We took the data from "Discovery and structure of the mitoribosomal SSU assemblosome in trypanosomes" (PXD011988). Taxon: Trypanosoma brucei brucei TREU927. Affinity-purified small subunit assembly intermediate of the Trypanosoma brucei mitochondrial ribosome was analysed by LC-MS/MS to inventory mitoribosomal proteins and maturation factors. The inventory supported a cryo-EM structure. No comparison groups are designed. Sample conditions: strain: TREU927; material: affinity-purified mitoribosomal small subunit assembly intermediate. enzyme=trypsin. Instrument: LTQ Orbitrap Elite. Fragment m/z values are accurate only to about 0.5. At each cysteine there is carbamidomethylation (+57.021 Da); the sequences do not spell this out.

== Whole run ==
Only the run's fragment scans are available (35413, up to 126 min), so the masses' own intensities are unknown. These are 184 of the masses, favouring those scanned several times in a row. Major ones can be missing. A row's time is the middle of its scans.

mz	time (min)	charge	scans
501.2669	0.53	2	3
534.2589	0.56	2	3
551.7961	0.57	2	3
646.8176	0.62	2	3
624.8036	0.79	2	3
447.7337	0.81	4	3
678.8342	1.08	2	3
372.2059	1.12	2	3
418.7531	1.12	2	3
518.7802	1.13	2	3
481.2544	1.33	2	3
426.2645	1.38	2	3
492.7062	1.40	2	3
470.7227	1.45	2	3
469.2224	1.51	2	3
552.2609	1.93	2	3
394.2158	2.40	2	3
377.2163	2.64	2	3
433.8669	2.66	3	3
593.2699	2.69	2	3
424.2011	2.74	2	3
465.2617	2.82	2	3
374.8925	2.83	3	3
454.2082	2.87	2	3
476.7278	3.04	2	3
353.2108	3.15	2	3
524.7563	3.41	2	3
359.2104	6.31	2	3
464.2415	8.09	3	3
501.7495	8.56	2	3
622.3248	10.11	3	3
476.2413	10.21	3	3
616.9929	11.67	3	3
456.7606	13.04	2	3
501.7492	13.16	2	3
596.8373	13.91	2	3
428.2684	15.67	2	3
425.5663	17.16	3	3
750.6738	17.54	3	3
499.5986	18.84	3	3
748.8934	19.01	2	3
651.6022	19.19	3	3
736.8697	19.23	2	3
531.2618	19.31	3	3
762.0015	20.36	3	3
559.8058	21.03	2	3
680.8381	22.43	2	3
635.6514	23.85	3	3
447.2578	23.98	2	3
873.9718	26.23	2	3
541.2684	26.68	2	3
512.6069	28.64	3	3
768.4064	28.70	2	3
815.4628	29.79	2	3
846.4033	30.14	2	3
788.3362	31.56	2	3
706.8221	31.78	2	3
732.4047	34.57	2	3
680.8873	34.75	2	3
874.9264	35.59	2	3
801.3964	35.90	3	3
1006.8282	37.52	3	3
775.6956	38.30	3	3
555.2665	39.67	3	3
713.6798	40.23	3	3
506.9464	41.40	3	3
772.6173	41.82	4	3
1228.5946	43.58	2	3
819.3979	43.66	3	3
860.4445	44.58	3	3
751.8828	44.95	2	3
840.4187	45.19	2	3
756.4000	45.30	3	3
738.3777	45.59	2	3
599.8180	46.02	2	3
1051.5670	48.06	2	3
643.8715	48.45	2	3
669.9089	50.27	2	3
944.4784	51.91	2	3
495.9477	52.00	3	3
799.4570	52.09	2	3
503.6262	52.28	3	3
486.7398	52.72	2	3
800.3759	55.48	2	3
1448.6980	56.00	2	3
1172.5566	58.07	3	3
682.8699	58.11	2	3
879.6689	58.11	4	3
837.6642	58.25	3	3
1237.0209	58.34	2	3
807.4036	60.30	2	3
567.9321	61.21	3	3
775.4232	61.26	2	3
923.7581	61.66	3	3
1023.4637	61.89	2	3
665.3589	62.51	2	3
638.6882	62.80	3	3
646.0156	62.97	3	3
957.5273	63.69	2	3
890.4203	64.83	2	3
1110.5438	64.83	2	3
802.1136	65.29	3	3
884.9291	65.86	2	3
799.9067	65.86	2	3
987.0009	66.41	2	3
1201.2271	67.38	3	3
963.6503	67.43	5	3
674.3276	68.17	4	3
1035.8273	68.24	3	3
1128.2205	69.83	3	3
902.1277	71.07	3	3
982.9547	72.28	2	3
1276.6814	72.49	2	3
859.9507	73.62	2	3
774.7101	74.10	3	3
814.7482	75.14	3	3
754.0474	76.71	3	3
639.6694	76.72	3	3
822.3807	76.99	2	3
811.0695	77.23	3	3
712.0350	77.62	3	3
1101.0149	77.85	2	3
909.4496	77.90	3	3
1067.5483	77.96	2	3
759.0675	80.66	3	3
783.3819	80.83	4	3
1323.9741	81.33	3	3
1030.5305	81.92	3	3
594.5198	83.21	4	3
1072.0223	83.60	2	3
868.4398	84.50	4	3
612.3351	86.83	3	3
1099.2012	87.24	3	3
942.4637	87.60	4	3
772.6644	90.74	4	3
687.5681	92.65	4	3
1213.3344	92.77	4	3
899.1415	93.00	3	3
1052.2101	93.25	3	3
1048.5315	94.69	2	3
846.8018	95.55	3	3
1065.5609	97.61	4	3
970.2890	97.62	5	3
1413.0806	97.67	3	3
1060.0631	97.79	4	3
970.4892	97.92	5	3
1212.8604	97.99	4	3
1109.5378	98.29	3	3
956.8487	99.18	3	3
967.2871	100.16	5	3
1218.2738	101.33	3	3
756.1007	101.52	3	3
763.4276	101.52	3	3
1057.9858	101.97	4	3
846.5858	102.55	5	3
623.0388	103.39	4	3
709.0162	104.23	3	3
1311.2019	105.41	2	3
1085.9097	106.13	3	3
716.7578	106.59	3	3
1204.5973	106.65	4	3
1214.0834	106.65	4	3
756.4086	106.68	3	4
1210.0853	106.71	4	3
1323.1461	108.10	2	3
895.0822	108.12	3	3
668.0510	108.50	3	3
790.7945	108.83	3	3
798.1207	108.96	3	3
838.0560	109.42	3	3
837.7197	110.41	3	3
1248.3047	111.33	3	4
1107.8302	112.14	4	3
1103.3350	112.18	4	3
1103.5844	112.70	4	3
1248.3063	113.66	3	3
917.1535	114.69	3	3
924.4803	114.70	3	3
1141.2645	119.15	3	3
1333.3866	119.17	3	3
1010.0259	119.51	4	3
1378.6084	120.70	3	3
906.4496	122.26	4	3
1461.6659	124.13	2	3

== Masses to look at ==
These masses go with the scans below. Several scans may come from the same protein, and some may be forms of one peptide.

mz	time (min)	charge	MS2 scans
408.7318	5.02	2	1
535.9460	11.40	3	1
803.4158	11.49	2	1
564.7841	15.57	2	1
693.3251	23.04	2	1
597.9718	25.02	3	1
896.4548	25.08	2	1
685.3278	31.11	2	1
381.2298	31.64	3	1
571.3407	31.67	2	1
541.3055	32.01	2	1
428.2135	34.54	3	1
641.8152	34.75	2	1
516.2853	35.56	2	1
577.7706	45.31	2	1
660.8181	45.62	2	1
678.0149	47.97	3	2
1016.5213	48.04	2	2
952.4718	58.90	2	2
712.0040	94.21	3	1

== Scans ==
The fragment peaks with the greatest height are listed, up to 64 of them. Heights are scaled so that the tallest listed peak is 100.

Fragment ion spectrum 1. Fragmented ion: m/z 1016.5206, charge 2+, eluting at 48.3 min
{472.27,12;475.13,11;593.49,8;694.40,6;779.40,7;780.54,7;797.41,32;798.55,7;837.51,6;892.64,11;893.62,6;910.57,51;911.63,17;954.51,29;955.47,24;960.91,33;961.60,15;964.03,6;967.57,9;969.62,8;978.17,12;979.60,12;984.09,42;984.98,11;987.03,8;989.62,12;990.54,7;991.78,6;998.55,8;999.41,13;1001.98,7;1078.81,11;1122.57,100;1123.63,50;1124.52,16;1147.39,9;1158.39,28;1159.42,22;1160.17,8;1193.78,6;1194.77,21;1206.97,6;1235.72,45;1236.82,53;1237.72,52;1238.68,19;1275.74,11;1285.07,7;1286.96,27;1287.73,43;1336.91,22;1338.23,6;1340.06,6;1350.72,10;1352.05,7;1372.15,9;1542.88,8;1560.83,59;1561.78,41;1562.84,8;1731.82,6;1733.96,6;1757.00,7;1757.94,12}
Ions assigned:
  593.49 y5
  694.40 y6
  954.51 y8
  1122.57 y10
  1235.72 y11
  1350.72 y12
  1560.83 y14
  837.51 y15++
  472.27 b4
  797.41 b7
  910.57 b8
  1078.81 b10
  1542.88 y14-H2O
  1757.94 y16-NH3
  779.40 b7-H2O
  892.64 b8-H2O
  989.62 b9-H2O
  979.60 a9
  798.55 b7 13C
  911.63 b8 13C
  1123.63 y10 13C
  1561.78 y14 13C
Leading candidate: KETLPLDIPAPYTAMDEK
Estimated confidence: 0.99
Source protein: Uncharacterized protein (Tb07.22O10.790, Q57XL2)

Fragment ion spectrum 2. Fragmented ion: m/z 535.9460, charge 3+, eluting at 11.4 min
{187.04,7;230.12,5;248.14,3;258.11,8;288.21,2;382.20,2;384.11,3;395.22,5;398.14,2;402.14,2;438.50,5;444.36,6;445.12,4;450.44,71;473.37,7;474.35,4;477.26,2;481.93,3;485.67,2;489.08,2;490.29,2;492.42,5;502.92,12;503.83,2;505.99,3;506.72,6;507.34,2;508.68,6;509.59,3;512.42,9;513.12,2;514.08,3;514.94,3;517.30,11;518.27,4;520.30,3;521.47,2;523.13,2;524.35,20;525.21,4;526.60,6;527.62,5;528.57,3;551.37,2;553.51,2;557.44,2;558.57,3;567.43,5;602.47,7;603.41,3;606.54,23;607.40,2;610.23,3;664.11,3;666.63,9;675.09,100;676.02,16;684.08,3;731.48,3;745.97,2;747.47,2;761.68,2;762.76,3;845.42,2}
Ions assigned:
  473.37 y4
  602.47 y5
  731.48 y6
  845.42 y7
  606.54 y10++
  675.09 y11++
  450.44 y11+++
  512.42 y12+++
  258.11 b2
  395.22 b3
  551.37 b4
  502.92 b8++
  603.41 y5 13C
Leading candidate: AWHRPINEEAINR
Estimated confidence: 0.99
Source protein: Uncharacterized protein (Tb07.22O10.790, Q57XL2)

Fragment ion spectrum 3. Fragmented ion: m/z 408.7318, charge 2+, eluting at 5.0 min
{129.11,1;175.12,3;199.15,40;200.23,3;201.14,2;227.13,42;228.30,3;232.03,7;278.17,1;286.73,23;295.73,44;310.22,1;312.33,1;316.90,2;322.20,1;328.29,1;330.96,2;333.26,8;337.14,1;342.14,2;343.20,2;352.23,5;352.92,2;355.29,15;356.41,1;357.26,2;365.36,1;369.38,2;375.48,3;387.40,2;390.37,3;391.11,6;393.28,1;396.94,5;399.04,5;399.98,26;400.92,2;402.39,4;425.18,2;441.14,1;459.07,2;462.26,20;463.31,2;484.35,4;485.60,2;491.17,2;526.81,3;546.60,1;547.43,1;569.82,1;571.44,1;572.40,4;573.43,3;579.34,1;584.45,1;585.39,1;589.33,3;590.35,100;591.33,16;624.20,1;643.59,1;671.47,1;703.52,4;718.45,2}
Ions assigned:
  175.12 y1
  333.26 y3
  462.26 y4
  590.35 y5
  295.73 y5++
  703.52 y6
  352.23 y6++
  227.13 b2
  355.29 b3
  484.35 b4
  572.40 y5-H2O
  286.73 y5-H2O++
  199.15 a2
  399.98 precursor-H2O++
  356.41 b3 13C
  463.31 y4 13C
  591.33 y5 13C
Leading candidate: LLQETGR
Estimated confidence: 0.99
Source protein: Uncharacterized protein (Tb07.22O10.790, Q57XL2)

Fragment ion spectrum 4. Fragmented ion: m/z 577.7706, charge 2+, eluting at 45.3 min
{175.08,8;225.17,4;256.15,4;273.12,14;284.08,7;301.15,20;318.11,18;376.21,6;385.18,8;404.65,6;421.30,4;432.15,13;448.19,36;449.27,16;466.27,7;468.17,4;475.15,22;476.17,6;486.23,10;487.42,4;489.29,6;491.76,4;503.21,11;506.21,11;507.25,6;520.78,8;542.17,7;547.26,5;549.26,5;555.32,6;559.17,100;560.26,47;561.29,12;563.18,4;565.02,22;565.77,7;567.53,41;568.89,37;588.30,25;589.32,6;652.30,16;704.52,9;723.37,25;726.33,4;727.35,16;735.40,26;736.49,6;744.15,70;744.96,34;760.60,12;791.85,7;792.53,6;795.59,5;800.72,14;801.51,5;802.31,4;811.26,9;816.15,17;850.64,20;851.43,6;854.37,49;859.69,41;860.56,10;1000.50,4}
Ions assigned:
  376.21 y3
  489.29 y4
  652.30 y5
  723.37 y6
  854.37 y7
  520.78 y8++
  301.15 b2
  432.15 b3
  503.21 b4
  284.08 b2-NH3
  486.23 b4-NH3
  273.12 a2
  475.15 a4
  568.89 precursor-H2O++
  487.42 b4-NH3 13C
Leading candidate: NWMAYLDNK
Estimated confidence: 0.99
Source protein: Uncharacterized protein (Tb07.22O10.790, Q57XL2)

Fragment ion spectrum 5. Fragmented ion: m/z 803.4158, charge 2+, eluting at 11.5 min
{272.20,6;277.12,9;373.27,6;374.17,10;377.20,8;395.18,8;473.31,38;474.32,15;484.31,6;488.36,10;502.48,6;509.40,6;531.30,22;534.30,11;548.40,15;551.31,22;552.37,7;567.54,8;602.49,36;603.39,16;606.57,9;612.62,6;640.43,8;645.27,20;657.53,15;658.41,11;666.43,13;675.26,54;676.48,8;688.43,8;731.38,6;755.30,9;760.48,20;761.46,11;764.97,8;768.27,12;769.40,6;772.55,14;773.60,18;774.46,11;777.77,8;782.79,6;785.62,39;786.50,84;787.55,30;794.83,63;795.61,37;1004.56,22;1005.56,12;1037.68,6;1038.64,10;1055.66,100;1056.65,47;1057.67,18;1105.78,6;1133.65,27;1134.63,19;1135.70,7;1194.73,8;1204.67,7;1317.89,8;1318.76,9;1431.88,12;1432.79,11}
Same neutral mass as scan 2, in a different charge state and at about the same time. The peaks in common include that scan's b3, b4, y4, y5, y6, y10++ and y11++.
Ions assigned:
  473.31 y4
  602.49 y5
  731.38 y6
  1055.66 y9
  606.57 y10++
  675.26 y11++
  768.27 y12++
  395.18 b3
  551.31 b4
  1004.56 b8
  1133.65 b9
  567.54 b9++
  1204.67 b10
  1317.89 b11
  1431.88 b12
  272.20 y2-NH3
  1037.68 y9-H2O
  1038.64 y9-NH3
  1194.73 y10-NH3
  377.20 b3-H2O
  534.30 b4-NH3
  794.83 precursor-H2O++
  474.32 y4 13C
  552.37 b4 13C
  603.39 y5 13C
  1005.56 b8 13C
  1056.65 y9 13C
  1134.63 b9 13C
  1432.79 b12 13C
Leading candidate: AWHRPINEEAINR
Estimated confidence: 0.99
Source protein: Uncharacterized protein (Tb07.22O10.790, Q57XL2)

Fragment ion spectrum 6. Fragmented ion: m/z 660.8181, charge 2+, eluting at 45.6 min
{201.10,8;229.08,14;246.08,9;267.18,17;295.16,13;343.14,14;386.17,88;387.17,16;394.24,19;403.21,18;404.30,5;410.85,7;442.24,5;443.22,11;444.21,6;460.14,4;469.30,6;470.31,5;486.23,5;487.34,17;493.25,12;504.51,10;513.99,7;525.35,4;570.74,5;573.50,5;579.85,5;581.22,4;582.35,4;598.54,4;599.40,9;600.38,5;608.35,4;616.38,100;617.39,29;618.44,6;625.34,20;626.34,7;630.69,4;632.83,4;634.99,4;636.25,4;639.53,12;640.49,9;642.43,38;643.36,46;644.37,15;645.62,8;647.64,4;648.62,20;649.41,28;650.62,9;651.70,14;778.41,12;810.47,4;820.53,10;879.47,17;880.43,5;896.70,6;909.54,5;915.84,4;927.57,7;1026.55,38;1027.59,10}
Ions assigned:
  394.24 y3
  493.25 y4
  649.41 y6
  778.41 y7
  879.47 y8
  1026.55 y9
  513.99 y9++
  295.16 b2
  442.24 b3
  927.57 b8
  525.35 b4-H2O
  810.47 b7-H2O
  909.54 b8-H2O
  267.18 a2
  651.70 precursor-H2O++
  880.43 y8 13C
  1027.59 y9 13C
Leading candidate: FFFTEGVVSCK
Estimated confidence: 0.99
Source protein: 40S ribosomal protein S10, putative (Tb10.70.1690, Q38B67)

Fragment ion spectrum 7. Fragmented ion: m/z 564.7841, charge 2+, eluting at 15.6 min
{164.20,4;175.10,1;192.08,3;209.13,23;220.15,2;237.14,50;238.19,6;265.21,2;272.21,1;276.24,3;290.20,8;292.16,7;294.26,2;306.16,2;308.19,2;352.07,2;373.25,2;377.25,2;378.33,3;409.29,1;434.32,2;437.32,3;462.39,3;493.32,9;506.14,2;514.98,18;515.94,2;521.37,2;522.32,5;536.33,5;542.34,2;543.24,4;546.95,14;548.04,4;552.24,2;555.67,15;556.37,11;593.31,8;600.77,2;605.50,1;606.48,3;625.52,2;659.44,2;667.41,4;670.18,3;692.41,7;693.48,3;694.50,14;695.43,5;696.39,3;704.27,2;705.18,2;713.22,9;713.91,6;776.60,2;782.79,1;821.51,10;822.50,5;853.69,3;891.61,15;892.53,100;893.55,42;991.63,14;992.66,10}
Ions assigned:
  276.24 y2
  462.39 y3
  593.31 y4
  692.41 y5
  821.51 y6
  892.53 y7
  991.63 y8
  237.14 b2
  308.19 b3
  437.32 b4
  536.33 b5
  667.41 b6
  290.20 b3-H2O
  209.13 a2
  555.67 precursor-H2O++
  693.48 y5 13C
  822.50 y6 13C
  893.55 y7 13C
  992.66 y8 13C
Leading candidate: HVAEVMWTR
Estimated confidence: 0.99
Source protein: Uncharacterized protein (Tb07.22O10.790, Q57XL2)

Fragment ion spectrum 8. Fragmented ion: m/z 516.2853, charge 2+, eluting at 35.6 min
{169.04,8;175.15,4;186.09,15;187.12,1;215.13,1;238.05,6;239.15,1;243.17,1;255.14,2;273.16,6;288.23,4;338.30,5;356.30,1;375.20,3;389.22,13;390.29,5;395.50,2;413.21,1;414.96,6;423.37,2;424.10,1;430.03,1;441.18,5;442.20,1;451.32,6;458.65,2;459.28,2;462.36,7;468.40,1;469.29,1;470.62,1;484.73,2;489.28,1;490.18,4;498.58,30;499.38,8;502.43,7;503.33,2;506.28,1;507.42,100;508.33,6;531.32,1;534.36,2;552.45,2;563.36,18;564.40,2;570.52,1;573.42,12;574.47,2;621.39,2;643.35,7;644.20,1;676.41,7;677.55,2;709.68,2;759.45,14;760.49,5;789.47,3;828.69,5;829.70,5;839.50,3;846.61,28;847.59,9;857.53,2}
Ions assigned:
  175.15 y1
  288.23 y2
  389.22 y3
  502.43 y4
  573.42 y5
  759.45 y6
  846.61 y7
  186.09 b2
  273.16 b3
  643.35 b6
  169.04 b2-NH3
  441.18 b4-H2O
  839.50 b8-H2O
  507.42 precursor-H2O++
  390.29 y3 13C
  503.33 y4 13C
  574.47 y5 13C
  644.20 b6 13C
  760.49 y6 13C
  847.59 y7 13C
Leading candidate: GQSWALTLR
Estimated confidence: 0.99
Source protein: Uncharacterized protein (Tb07.22O10.790, Q57XL2)

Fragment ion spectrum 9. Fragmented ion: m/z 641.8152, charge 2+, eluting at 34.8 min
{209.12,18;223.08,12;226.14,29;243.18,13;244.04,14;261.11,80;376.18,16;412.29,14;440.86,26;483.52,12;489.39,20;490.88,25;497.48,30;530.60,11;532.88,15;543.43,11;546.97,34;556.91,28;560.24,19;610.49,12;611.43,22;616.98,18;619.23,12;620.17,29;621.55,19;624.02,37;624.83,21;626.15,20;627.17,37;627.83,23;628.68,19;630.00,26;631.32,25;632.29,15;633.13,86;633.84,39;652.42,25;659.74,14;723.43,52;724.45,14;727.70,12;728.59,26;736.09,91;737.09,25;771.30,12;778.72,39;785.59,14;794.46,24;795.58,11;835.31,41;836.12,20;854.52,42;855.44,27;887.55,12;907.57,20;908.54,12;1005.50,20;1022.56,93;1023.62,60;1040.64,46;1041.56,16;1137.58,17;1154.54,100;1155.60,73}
Compared with scan 4, this peptide measures about 128.09 Da heavier. The peaks in common include that scan's y3, y4, y5, y6 and y7. Shifted by that mass: scan 4's b3 to 560.24 (b4 here), b4 to 631.32 (b5 here).
Ions assigned:
  261.11 y2
  376.18 y3
  489.39 y4
  652.42 y5
  723.43 y6
  854.52 y7
  1040.64 y8
  1154.54 y9
  243.18 b2
  560.24 b4
  631.32 b5
  794.46 b6
  907.57 b7
  1022.56 b8
  1137.58 y9-NH3
  226.14 b2-NH3
  412.29 b3-NH3
  1005.50 b8-NH3
  633.13 precursor-H2O++
  724.45 y6 13C
  795.58 b6 13C
  855.44 y7 13C
  908.54 b7 13C
  1023.62 b8 13C
  1041.56 y8 13C
  1155.60 y9 13C
Leading candidate: KNWMAYLDNK
Estimated confidence: 0.99
Source protein: Uncharacterized protein (Tb07.22O10.790, Q57XL2)

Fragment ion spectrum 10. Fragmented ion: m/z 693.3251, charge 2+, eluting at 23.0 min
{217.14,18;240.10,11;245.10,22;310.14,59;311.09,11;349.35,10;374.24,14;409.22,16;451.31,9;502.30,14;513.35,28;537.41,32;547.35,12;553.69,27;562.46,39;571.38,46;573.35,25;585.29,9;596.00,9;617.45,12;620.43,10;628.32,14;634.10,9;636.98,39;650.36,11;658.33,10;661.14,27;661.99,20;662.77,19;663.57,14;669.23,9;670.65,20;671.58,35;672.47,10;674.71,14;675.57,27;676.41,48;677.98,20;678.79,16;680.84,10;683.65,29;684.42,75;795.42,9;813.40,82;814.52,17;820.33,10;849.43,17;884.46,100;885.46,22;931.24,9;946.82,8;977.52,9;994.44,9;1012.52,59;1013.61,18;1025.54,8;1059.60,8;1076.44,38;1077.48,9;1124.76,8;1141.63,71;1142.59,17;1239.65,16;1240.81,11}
Ions assigned:
  310.14 y2
  537.41 y4
  813.40 y6
  884.46 y7
  1012.52 y8
  1141.63 y9
  571.38 y9++
  636.98 y10++
  245.10 b2
  374.24 b3
  502.30 b4
  573.35 b5
  849.43 b7
  1076.44 b9
  1239.65 b10
  795.42 y6-H2O
  217.14 a2
  814.52 y6 13C
  885.46 y7 13C
  1013.61 y8 13C
  1077.48 b9 13C
  1142.59 y9 13C
  1240.81 b10 13C
Leading candidate: LMEQAEM(ox)NIYK
Estimated confidence: 0.99
Source protein: Uncharacterized protein (Tb07.22O10.790, Q57XL2)

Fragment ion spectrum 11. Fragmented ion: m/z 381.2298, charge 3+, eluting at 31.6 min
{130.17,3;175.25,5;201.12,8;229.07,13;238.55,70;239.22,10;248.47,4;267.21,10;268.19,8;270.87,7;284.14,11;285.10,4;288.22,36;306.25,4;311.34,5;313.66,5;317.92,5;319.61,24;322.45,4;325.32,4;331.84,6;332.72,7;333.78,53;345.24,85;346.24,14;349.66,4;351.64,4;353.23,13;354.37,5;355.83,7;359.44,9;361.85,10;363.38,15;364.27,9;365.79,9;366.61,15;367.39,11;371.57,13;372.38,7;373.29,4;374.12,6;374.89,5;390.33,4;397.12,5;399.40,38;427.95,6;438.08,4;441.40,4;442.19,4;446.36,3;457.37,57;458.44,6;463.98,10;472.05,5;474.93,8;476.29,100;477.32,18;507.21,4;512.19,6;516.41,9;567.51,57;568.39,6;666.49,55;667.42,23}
Ions assigned:
  175.25 y1
  288.22 y2
  345.24 y3
  476.29 y4
  457.37 y8++
  229.07 b2
  567.51 b5
  284.14 b5++
  666.49 b6
  333.78 b6++
  399.40 b7++
  427.95 b8++
  201.12 a2
  477.32 y4 13C
  568.39 b5 13C
  667.42 b6 13C
Leading candidate: DLKPIVMGIR
Estimated confidence: 0.99
Source protein: Uncharacterized protein (Tb07.22O10.790, Q57XL2)

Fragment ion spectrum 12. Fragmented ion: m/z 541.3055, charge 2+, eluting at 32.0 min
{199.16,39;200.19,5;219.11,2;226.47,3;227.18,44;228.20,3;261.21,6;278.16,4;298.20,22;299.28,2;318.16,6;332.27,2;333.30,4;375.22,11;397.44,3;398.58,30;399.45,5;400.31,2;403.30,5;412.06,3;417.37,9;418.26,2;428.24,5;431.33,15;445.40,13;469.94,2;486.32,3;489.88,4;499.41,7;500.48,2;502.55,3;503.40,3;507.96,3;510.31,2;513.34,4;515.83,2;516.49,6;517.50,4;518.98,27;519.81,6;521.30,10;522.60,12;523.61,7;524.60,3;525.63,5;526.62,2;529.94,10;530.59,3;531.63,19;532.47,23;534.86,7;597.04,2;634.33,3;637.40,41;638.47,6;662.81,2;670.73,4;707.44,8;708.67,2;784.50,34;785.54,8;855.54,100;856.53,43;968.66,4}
Ions assigned:
  261.21 y2
  375.22 y3
  637.40 y5
  784.50 y6
  855.54 y7
  968.66 y8
  227.18 b2
  298.20 b3
  445.40 b4
  707.44 b6
  521.30 y4-NH3
  199.16 a2
  417.37 a4
  532.47 precursor-H2O++
  638.47 y5 13C
  785.54 y6 13C
  856.53 y7 13C
Leading candidate: ILAFVYNNK
Estimated confidence: 0.99
Source protein: Uncharacterized protein (Tb07.22O10.790, Q57XL2)

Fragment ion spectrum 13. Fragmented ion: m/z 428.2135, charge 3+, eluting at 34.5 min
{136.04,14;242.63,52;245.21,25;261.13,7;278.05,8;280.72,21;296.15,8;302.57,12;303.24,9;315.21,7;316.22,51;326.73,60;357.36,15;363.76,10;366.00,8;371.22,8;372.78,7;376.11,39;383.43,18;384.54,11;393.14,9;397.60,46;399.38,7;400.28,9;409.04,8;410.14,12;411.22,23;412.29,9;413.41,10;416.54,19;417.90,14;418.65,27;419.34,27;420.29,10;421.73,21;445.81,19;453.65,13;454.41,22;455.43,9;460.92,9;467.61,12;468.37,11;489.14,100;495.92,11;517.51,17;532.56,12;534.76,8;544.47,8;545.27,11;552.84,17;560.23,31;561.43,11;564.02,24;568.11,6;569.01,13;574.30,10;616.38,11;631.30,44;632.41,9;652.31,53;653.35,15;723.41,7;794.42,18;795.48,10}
Same neutral mass as scan 9, in a different charge state and at about the same time. The peaks in common include that scan's b4, b5, b6, y2, y3, y4, y5 and y6.
Ions assigned:
  261.13 y2
  376.11 y3
  489.14 y4
  652.31 y5
  326.73 y5++
  723.41 y6
  560.23 b4
  280.72 b4++
  631.30 b5
  316.22 b5++
  794.42 b6
  397.60 b6++
  454.41 b7++
  411.22 b3-H2O
  569.01 b9++ or y9-H2O++
  136.04 imm. Y
  412.29 b3-H2O 13C
  632.41 b5 13C
  653.35 y5 13C
  795.48 b6 13C
Leading candidate: KNWMAYLDNK
Estimated confidence: 0.99
Source protein: Uncharacterized protein (Tb07.22O10.790, Q57XL2)

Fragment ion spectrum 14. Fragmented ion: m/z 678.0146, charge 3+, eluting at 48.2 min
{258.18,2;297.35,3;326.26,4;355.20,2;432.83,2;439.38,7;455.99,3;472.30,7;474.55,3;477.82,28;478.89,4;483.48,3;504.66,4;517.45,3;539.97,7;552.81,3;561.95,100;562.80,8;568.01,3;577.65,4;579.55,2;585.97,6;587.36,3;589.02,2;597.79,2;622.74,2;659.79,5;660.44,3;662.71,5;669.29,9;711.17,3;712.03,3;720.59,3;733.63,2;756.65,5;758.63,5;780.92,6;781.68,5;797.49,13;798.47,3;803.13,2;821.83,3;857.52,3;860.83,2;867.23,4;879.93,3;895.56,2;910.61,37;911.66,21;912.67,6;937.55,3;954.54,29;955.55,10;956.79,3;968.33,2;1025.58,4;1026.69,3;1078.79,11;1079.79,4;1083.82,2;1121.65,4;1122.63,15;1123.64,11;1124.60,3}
Same neutral mass as scan 1, at another charge and at about the same time. Recurring here: scan 1's b4, b7, b8, b10, y8 and y10.
Ions assigned:
  857.52 y7
  954.54 y8
  477.82 y8++
  1025.58 y9
  1122.63 y10
  561.95 y10++
  780.92 y14++
  472.30 b4
  797.49 b7
  910.61 b8
  1078.79 b10
  539.97 b10++
  720.59 b13++
  798.47 b7 13C
  911.66 b8 13C
  955.55 y8 13C
  1026.69 y9 13C
  1079.79 b10 13C
  1123.64 y10 13C
Leading candidate: KETLPLDIPAPYTAMDEK
Estimated confidence: 0.99
Source protein: Uncharacterized protein (Tb07.22O10.790, Q57XL2)

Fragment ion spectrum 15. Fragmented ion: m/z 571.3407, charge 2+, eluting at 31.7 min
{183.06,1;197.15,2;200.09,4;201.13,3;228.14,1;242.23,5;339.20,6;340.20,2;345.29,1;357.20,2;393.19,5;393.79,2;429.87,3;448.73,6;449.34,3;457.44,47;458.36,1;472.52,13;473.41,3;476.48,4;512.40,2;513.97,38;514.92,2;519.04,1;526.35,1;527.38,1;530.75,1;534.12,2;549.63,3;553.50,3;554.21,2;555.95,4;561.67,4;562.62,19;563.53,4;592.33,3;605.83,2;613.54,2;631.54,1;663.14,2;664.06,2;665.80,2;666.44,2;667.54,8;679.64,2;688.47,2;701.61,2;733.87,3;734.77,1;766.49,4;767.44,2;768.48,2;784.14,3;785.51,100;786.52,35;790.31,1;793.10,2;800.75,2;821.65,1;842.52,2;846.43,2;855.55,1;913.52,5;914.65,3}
The same neutral mass as scan 11, in a different charge state and at about the same time. The peaks in common include that scan's b6, y4 and y8++.
Ions assigned:
  476.48 y4
  785.51 y7
  913.52 y8
  457.44 y8++
  513.97 y9++
  357.20 b3
  666.44 b6
  339.20 b3-H2O
  562.62 precursor-H2O++
  786.52 y7 13C
  914.65 y8 13C
Leading candidate: DLKPIVMGIR
Estimated confidence: 0.99
Source protein: Uncharacterized protein (Tb07.22O10.790, Q57XL2)

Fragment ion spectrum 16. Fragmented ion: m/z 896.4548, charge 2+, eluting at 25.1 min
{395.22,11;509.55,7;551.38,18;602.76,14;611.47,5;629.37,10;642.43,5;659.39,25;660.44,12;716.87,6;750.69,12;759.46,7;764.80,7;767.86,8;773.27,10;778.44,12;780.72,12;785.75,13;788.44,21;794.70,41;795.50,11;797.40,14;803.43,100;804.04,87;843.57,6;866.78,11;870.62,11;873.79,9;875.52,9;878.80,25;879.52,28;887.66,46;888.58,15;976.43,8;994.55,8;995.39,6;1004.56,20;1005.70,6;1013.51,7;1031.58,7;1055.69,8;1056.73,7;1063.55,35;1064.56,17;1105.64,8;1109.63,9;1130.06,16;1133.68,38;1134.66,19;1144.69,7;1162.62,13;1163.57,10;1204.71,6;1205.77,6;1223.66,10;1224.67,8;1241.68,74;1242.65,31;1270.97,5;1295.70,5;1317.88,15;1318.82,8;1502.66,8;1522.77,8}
Compared with scan 5, the neutral mass is about 186.08 Da heavier. The peaks in common include scan 5's b3, b4, b8, b9 and b10. Moved by the same mass, divided by the ion's charge: that scan's y4 to 659.39 (y5 here), y5 to 788.44 (y6 here), y9 to 1241.68 (y10 here), y11++ to 767.86 (y12++ here).
Ions assigned:
  659.39 y5
  788.44 y6
  1031.58 y8
  1144.69 y9
  1241.68 y10
  767.86 y12++
  395.22 b3
  551.38 b4
  875.52 b7
  1004.56 b8
  1133.68 b9
  1204.71 b10
  794.70 b13++
  642.43 y5-NH3
  1013.51 y8-H2O
  1223.66 y10-H2O
  1105.64 a9
  887.66 precursor-H2O++
  660.44 y5 13C
  1005.70 b8 13C
  1134.66 b9 13C
  1242.65 y10 13C
Leading candidate: AWHRPINEEAINRW
Estimated confidence: 0.99
Source protein: Uncharacterized protein (Tb07.22O10.790, Q57XL2)

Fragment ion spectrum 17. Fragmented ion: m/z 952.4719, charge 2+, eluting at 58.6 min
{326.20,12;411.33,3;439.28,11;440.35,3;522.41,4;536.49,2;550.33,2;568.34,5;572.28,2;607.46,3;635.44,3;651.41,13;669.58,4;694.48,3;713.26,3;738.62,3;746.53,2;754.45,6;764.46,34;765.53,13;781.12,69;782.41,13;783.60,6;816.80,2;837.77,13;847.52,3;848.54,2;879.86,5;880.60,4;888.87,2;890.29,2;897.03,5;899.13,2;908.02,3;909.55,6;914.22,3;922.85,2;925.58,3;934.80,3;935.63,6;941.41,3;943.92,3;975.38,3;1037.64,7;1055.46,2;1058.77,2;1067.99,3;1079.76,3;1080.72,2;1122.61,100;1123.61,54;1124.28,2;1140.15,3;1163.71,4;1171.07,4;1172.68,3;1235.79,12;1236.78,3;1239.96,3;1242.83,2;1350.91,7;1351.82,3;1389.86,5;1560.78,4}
Against scan 14, the neutral mass is about 128.09 Da lighter. The peaks in common include scan 14's y10 and y14++. Moved by the same mass: scan 14's b7 to 669.58 (b6 here), b8 to 782.41 (b7 here).
Ions assigned:
  522.41 y4
  694.48 y6
  1122.61 y10
  1235.79 y11
  1350.91 y12
  1560.78 y14
  781.12 y14++
  837.77 y15++
  669.58 b6
  782.41 b7
  326.20 b3-H2O
  536.49 b5-H2O
  651.41 b6-H2O
  764.46 b7-H2O
  765.53 b7-H2O 13C
  783.60 b7 13C
  1123.61 y10 13C
  1236.78 y11 13C
  1351.82 y12 13C
Leading candidate: ETLPLDIPAPYTAMDEK
Estimated confidence: 0.99
Source protein: Uncharacterized protein (Tb07.22O10.790, Q57XL2)

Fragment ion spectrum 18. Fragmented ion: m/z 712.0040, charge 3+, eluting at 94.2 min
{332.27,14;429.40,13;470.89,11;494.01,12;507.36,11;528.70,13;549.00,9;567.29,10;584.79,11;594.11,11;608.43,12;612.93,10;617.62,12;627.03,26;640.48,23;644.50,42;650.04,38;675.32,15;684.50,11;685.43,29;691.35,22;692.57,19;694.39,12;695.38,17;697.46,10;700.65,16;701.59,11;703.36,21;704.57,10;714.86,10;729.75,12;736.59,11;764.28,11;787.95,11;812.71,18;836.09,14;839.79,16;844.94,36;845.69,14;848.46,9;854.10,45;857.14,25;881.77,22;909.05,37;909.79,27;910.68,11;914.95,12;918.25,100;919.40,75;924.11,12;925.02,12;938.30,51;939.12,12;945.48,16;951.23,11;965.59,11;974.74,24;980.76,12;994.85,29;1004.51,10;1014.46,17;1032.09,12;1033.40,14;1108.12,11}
Ions assigned: none
Leading candidate: not identified

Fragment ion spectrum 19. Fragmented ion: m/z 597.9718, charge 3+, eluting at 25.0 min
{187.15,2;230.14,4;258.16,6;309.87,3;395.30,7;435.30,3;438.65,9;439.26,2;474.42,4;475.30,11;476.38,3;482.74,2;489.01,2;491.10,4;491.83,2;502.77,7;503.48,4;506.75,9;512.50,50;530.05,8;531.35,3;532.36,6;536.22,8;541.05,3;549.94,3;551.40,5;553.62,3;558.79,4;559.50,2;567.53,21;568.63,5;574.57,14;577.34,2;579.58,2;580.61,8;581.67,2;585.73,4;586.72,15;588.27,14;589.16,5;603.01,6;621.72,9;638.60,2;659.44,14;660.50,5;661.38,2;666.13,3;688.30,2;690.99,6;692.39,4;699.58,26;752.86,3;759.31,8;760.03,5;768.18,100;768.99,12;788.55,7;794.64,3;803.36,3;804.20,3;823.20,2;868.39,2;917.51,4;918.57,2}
The same neutral mass as scan 16, in a different charge state and at about the same time. The peaks in common include that scan's b3, b4, y5, y6 and y12++.
Ions assigned:
  475.30 y3
  588.27 y4
  659.44 y5
  788.55 y6
  917.51 y7
  621.72 y10++
  699.58 y11++
  768.18 y12++
  512.50 y12+++
  574.57 y13+++
  258.16 b2
  395.30 b3
  551.40 b4
  438.65 b7++
  502.77 b8++
  567.53 b9++
  187.15 y1-H2O
  230.14 a2
  476.38 y3 13C
  589.16 y4 13C
  660.50 y5 13C
  918.57 y7 13C
Leading candidate: AWHRPINEEAINRW
Estimated confidence: 0.99
Source protein: Uncharacterized protein (Tb07.22O10.790, Q57XL2)

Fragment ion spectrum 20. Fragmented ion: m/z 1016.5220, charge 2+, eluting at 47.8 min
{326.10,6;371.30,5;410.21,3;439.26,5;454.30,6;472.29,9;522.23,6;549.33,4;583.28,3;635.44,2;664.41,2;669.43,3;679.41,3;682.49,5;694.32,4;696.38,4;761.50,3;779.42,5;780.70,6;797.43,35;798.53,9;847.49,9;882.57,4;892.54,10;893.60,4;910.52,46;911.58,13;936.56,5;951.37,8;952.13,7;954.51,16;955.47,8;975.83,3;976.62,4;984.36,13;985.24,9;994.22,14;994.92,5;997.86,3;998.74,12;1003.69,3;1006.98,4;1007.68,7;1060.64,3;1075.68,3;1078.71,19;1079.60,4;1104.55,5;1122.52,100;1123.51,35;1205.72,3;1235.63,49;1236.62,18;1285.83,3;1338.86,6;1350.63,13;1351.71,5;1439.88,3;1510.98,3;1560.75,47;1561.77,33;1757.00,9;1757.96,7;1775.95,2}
The same precursor as scan 1. Recurring here: that scan's b8, b10, y6, y8, y10, y11, y12 and y14.
Ions assigned:
  522.23 y4
  694.32 y6
  954.51 y8
  1122.52 y10
  1235.63 y11
  1350.63 y12
  1560.75 y14
  472.29 b4
  682.49 b6
  797.43 b7
  910.52 b8
  1078.71 b10
  1338.86 b12
  1439.88 b13
  1757.00 b16
  936.56 y8-H2O
  1104.55 y10-H2O
  454.30 b4-H2O
  664.41 b6-H2O
  779.42 b7-H2O
  892.54 b8-H2O
  1060.64 b10-H2O
  882.57 a8
  798.53 b7 13C
  911.58 b8 13C
  955.47 y8 13C
  1079.60 b10 13C
  1123.51 y10 13C
  1236.62 y11 13C
  1351.71 y12 13C
  1561.77 y14 13C
Leading candidate: KETLPLDIPAPYTAMDEK
Estimated confidence: 0.99
Source protein: Uncharacterized protein (Tb07.22O10.790, Q57XL2)

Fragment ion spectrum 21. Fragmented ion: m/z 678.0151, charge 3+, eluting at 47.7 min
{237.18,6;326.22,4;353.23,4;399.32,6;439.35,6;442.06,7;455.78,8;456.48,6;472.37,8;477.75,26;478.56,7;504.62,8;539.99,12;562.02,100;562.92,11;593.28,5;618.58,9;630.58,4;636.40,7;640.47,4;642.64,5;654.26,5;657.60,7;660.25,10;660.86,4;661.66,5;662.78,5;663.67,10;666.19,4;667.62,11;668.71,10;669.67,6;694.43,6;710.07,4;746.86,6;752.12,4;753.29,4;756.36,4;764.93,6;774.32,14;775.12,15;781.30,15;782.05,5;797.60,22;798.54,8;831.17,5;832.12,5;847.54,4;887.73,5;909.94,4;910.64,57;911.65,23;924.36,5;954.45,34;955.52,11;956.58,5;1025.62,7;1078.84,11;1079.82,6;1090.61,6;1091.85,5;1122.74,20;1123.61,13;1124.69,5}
Same precursor as scan 14. Recurring here: scan 14's b10, b10++, y8, y8++, y9, y10, y10++ and y14++.
Ions assigned:
  593.28 y5
  694.43 y6
  954.45 y8
  477.75 y8++
  1025.62 y9
  1122.74 y10
  562.02 y10++
  618.58 y11++
  781.30 y14++
  472.37 b4
  797.60 b7
  910.64 b8
  455.78 b8++
  1078.84 b10
  539.99 b10++
  798.54 b7 13C
  911.65 b8 13C
  955.52 y8 13C
  1079.82 b10 13C
  1123.61 y10 13C
Leading candidate: KETLPLDIPAPYTAMDEK
Estimated confidence: 0.99
Source protein: Uncharacterized protein (Tb07.22O10.790, Q57XL2)

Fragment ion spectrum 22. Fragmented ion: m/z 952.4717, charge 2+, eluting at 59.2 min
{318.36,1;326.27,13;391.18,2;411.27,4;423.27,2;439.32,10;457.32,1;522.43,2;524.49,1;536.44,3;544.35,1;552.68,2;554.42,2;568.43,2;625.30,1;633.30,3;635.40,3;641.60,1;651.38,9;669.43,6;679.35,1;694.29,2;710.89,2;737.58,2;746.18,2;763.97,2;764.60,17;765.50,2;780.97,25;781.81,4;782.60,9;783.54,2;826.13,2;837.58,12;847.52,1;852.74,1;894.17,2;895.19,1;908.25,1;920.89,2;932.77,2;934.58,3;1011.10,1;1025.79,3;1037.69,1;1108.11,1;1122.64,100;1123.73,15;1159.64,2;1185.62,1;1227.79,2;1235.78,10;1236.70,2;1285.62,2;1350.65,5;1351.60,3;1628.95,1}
Same precursor as scan 17. Shared peaks include scan 17's b6, b7, y6, y10, y11, y12, y14++ and y15++.
Ions assigned:
  694.29 y6
  1025.79 y9
  1122.64 y10
  1235.78 y11
  1350.65 y12
  780.97 y14++
  837.58 y15++
  669.43 b6
  782.60 b7
  326.27 b3-H2O
  536.44 b5-H2O
  651.38 b6-H2O
  764.60 b7-H2O
  765.50 b7-H2O 13C
  783.54 b7 13C
  1123.73 y10 13C
  1236.70 y11 13C
  1351.60 y12 13C
Leading candidate: ETLPLDIPAPYTAMDEK
Estimated confidence: 0.99
Source protein: Uncharacterized protein (Tb07.22O10.790, Q57XL2)

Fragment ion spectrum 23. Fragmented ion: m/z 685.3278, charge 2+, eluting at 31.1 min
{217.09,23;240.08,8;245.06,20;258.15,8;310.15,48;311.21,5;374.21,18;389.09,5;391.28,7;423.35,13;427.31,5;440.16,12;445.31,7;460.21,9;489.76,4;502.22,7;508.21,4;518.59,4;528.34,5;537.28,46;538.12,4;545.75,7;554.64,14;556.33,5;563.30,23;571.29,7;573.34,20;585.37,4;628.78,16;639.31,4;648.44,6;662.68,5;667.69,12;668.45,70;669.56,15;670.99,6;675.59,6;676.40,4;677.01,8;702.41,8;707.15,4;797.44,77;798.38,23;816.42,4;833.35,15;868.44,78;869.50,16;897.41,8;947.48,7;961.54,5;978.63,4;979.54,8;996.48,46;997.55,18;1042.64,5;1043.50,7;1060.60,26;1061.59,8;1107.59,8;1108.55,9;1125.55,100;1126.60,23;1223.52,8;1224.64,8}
Compared with scan 10, the neutral mass is about 15.99 Da lighter. The peaks in common include scan 10's b2, b3, b4, b5, y2 and y4. Shifted by that mass: that scan's b7 to 833.35, b9 to 1060.60, b10 to 1223.52, y6 to 797.44, y7 to 868.44.
Ions assigned:
  310.15 y2
  423.35 y3
  537.28 y4
  668.45 y5
  797.44 y6
  868.44 y7
  996.48 y8
  1125.55 y9
  563.30 y9++
  628.78 y10++
  245.06 b2
  374.21 b3
  502.22 b4
  573.34 b5
  702.41 b6
  833.35 b7
  947.48 b8
  1060.60 b9
  1223.52 b10
  978.63 y8-H2O
  979.54 y8-NH3
  1107.59 y9-H2O
  1108.55 y9-NH3
  556.33 b5-NH3
  816.42 b7-NH3
  1042.64 b9-H2O
  1043.50 b9-NH3
  217.09 a2
  538.12 y4 13C
  669.56 y5 13C
  798.38 y6 13C
  869.50 y7 13C
  997.55 y8 13C
  1061.59 b9 13C
  1126.60 y9 13C
  1224.64 b10 13C
Leading candidate: LMEQAEMNIYK
Estimated confidence: 0.99
Source protein: Uncharacterized protein (Tb07.22O10.790, Q57XL2)

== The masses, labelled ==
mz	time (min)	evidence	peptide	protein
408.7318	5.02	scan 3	LLQETGR	Tb07.22O10.790
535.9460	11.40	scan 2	AWHRPINEEAINR	Tb07.22O10.790
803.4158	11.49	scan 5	AWHRPINEEAINR	Tb07.22O10.790
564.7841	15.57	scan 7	HVAEVMWTR	Tb07.22O10.790
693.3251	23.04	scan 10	LMEQAEM(ox)NIYK	Tb07.22O10.790
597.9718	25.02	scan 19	AWHRPINEEAINRW	Tb07.22O10.790
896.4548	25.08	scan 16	AWHRPINEEAINRW	Tb07.22O10.790
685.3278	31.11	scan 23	LMEQAEMNIYK	Tb07.22O10.790
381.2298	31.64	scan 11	DLKPIVMGIR	Tb07.22O10.790
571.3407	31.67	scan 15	DLKPIVMGIR	Tb07.22O10.790
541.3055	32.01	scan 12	ILAFVYNNK	Tb07.22O10.790
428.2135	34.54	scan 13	KNWMAYLDNK	Tb07.22O10.790
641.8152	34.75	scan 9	KNWMAYLDNK	Tb07.22O10.790
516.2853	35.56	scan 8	GQSWALTLR	Tb07.22O10.790
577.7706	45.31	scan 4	NWMAYLDNK	Tb07.22O10.790
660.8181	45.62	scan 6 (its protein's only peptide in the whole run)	FFFTEGVVSCK	40S ribosomal protein S10, putative (Q38B67) (rests on one peptide)
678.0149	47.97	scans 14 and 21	KETLPLDIPAPYTAMDEK	Tb07.22O10.790
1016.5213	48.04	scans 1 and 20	KETLPLDIPAPYTAMDEK	Tb07.22O10.790
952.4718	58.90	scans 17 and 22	ETLPLDIPAPYTAMDEK	Tb07.22O10.790
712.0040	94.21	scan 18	unassigned	-

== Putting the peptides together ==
- Scans 1, 2, 3, 4, 5, 7, 8, 9, 10, 11, 12, 13, 14, 15, 16, 17, 19, 20, 21, 22 and 23: 12 peptides of Uncharacterized protein (Tb07.22O10.790, Q57XL2). These scans cover residues 31-39, 105-115, 120-129, 192-200, 222-239, 244-262 and 274-294 of its 294 residues.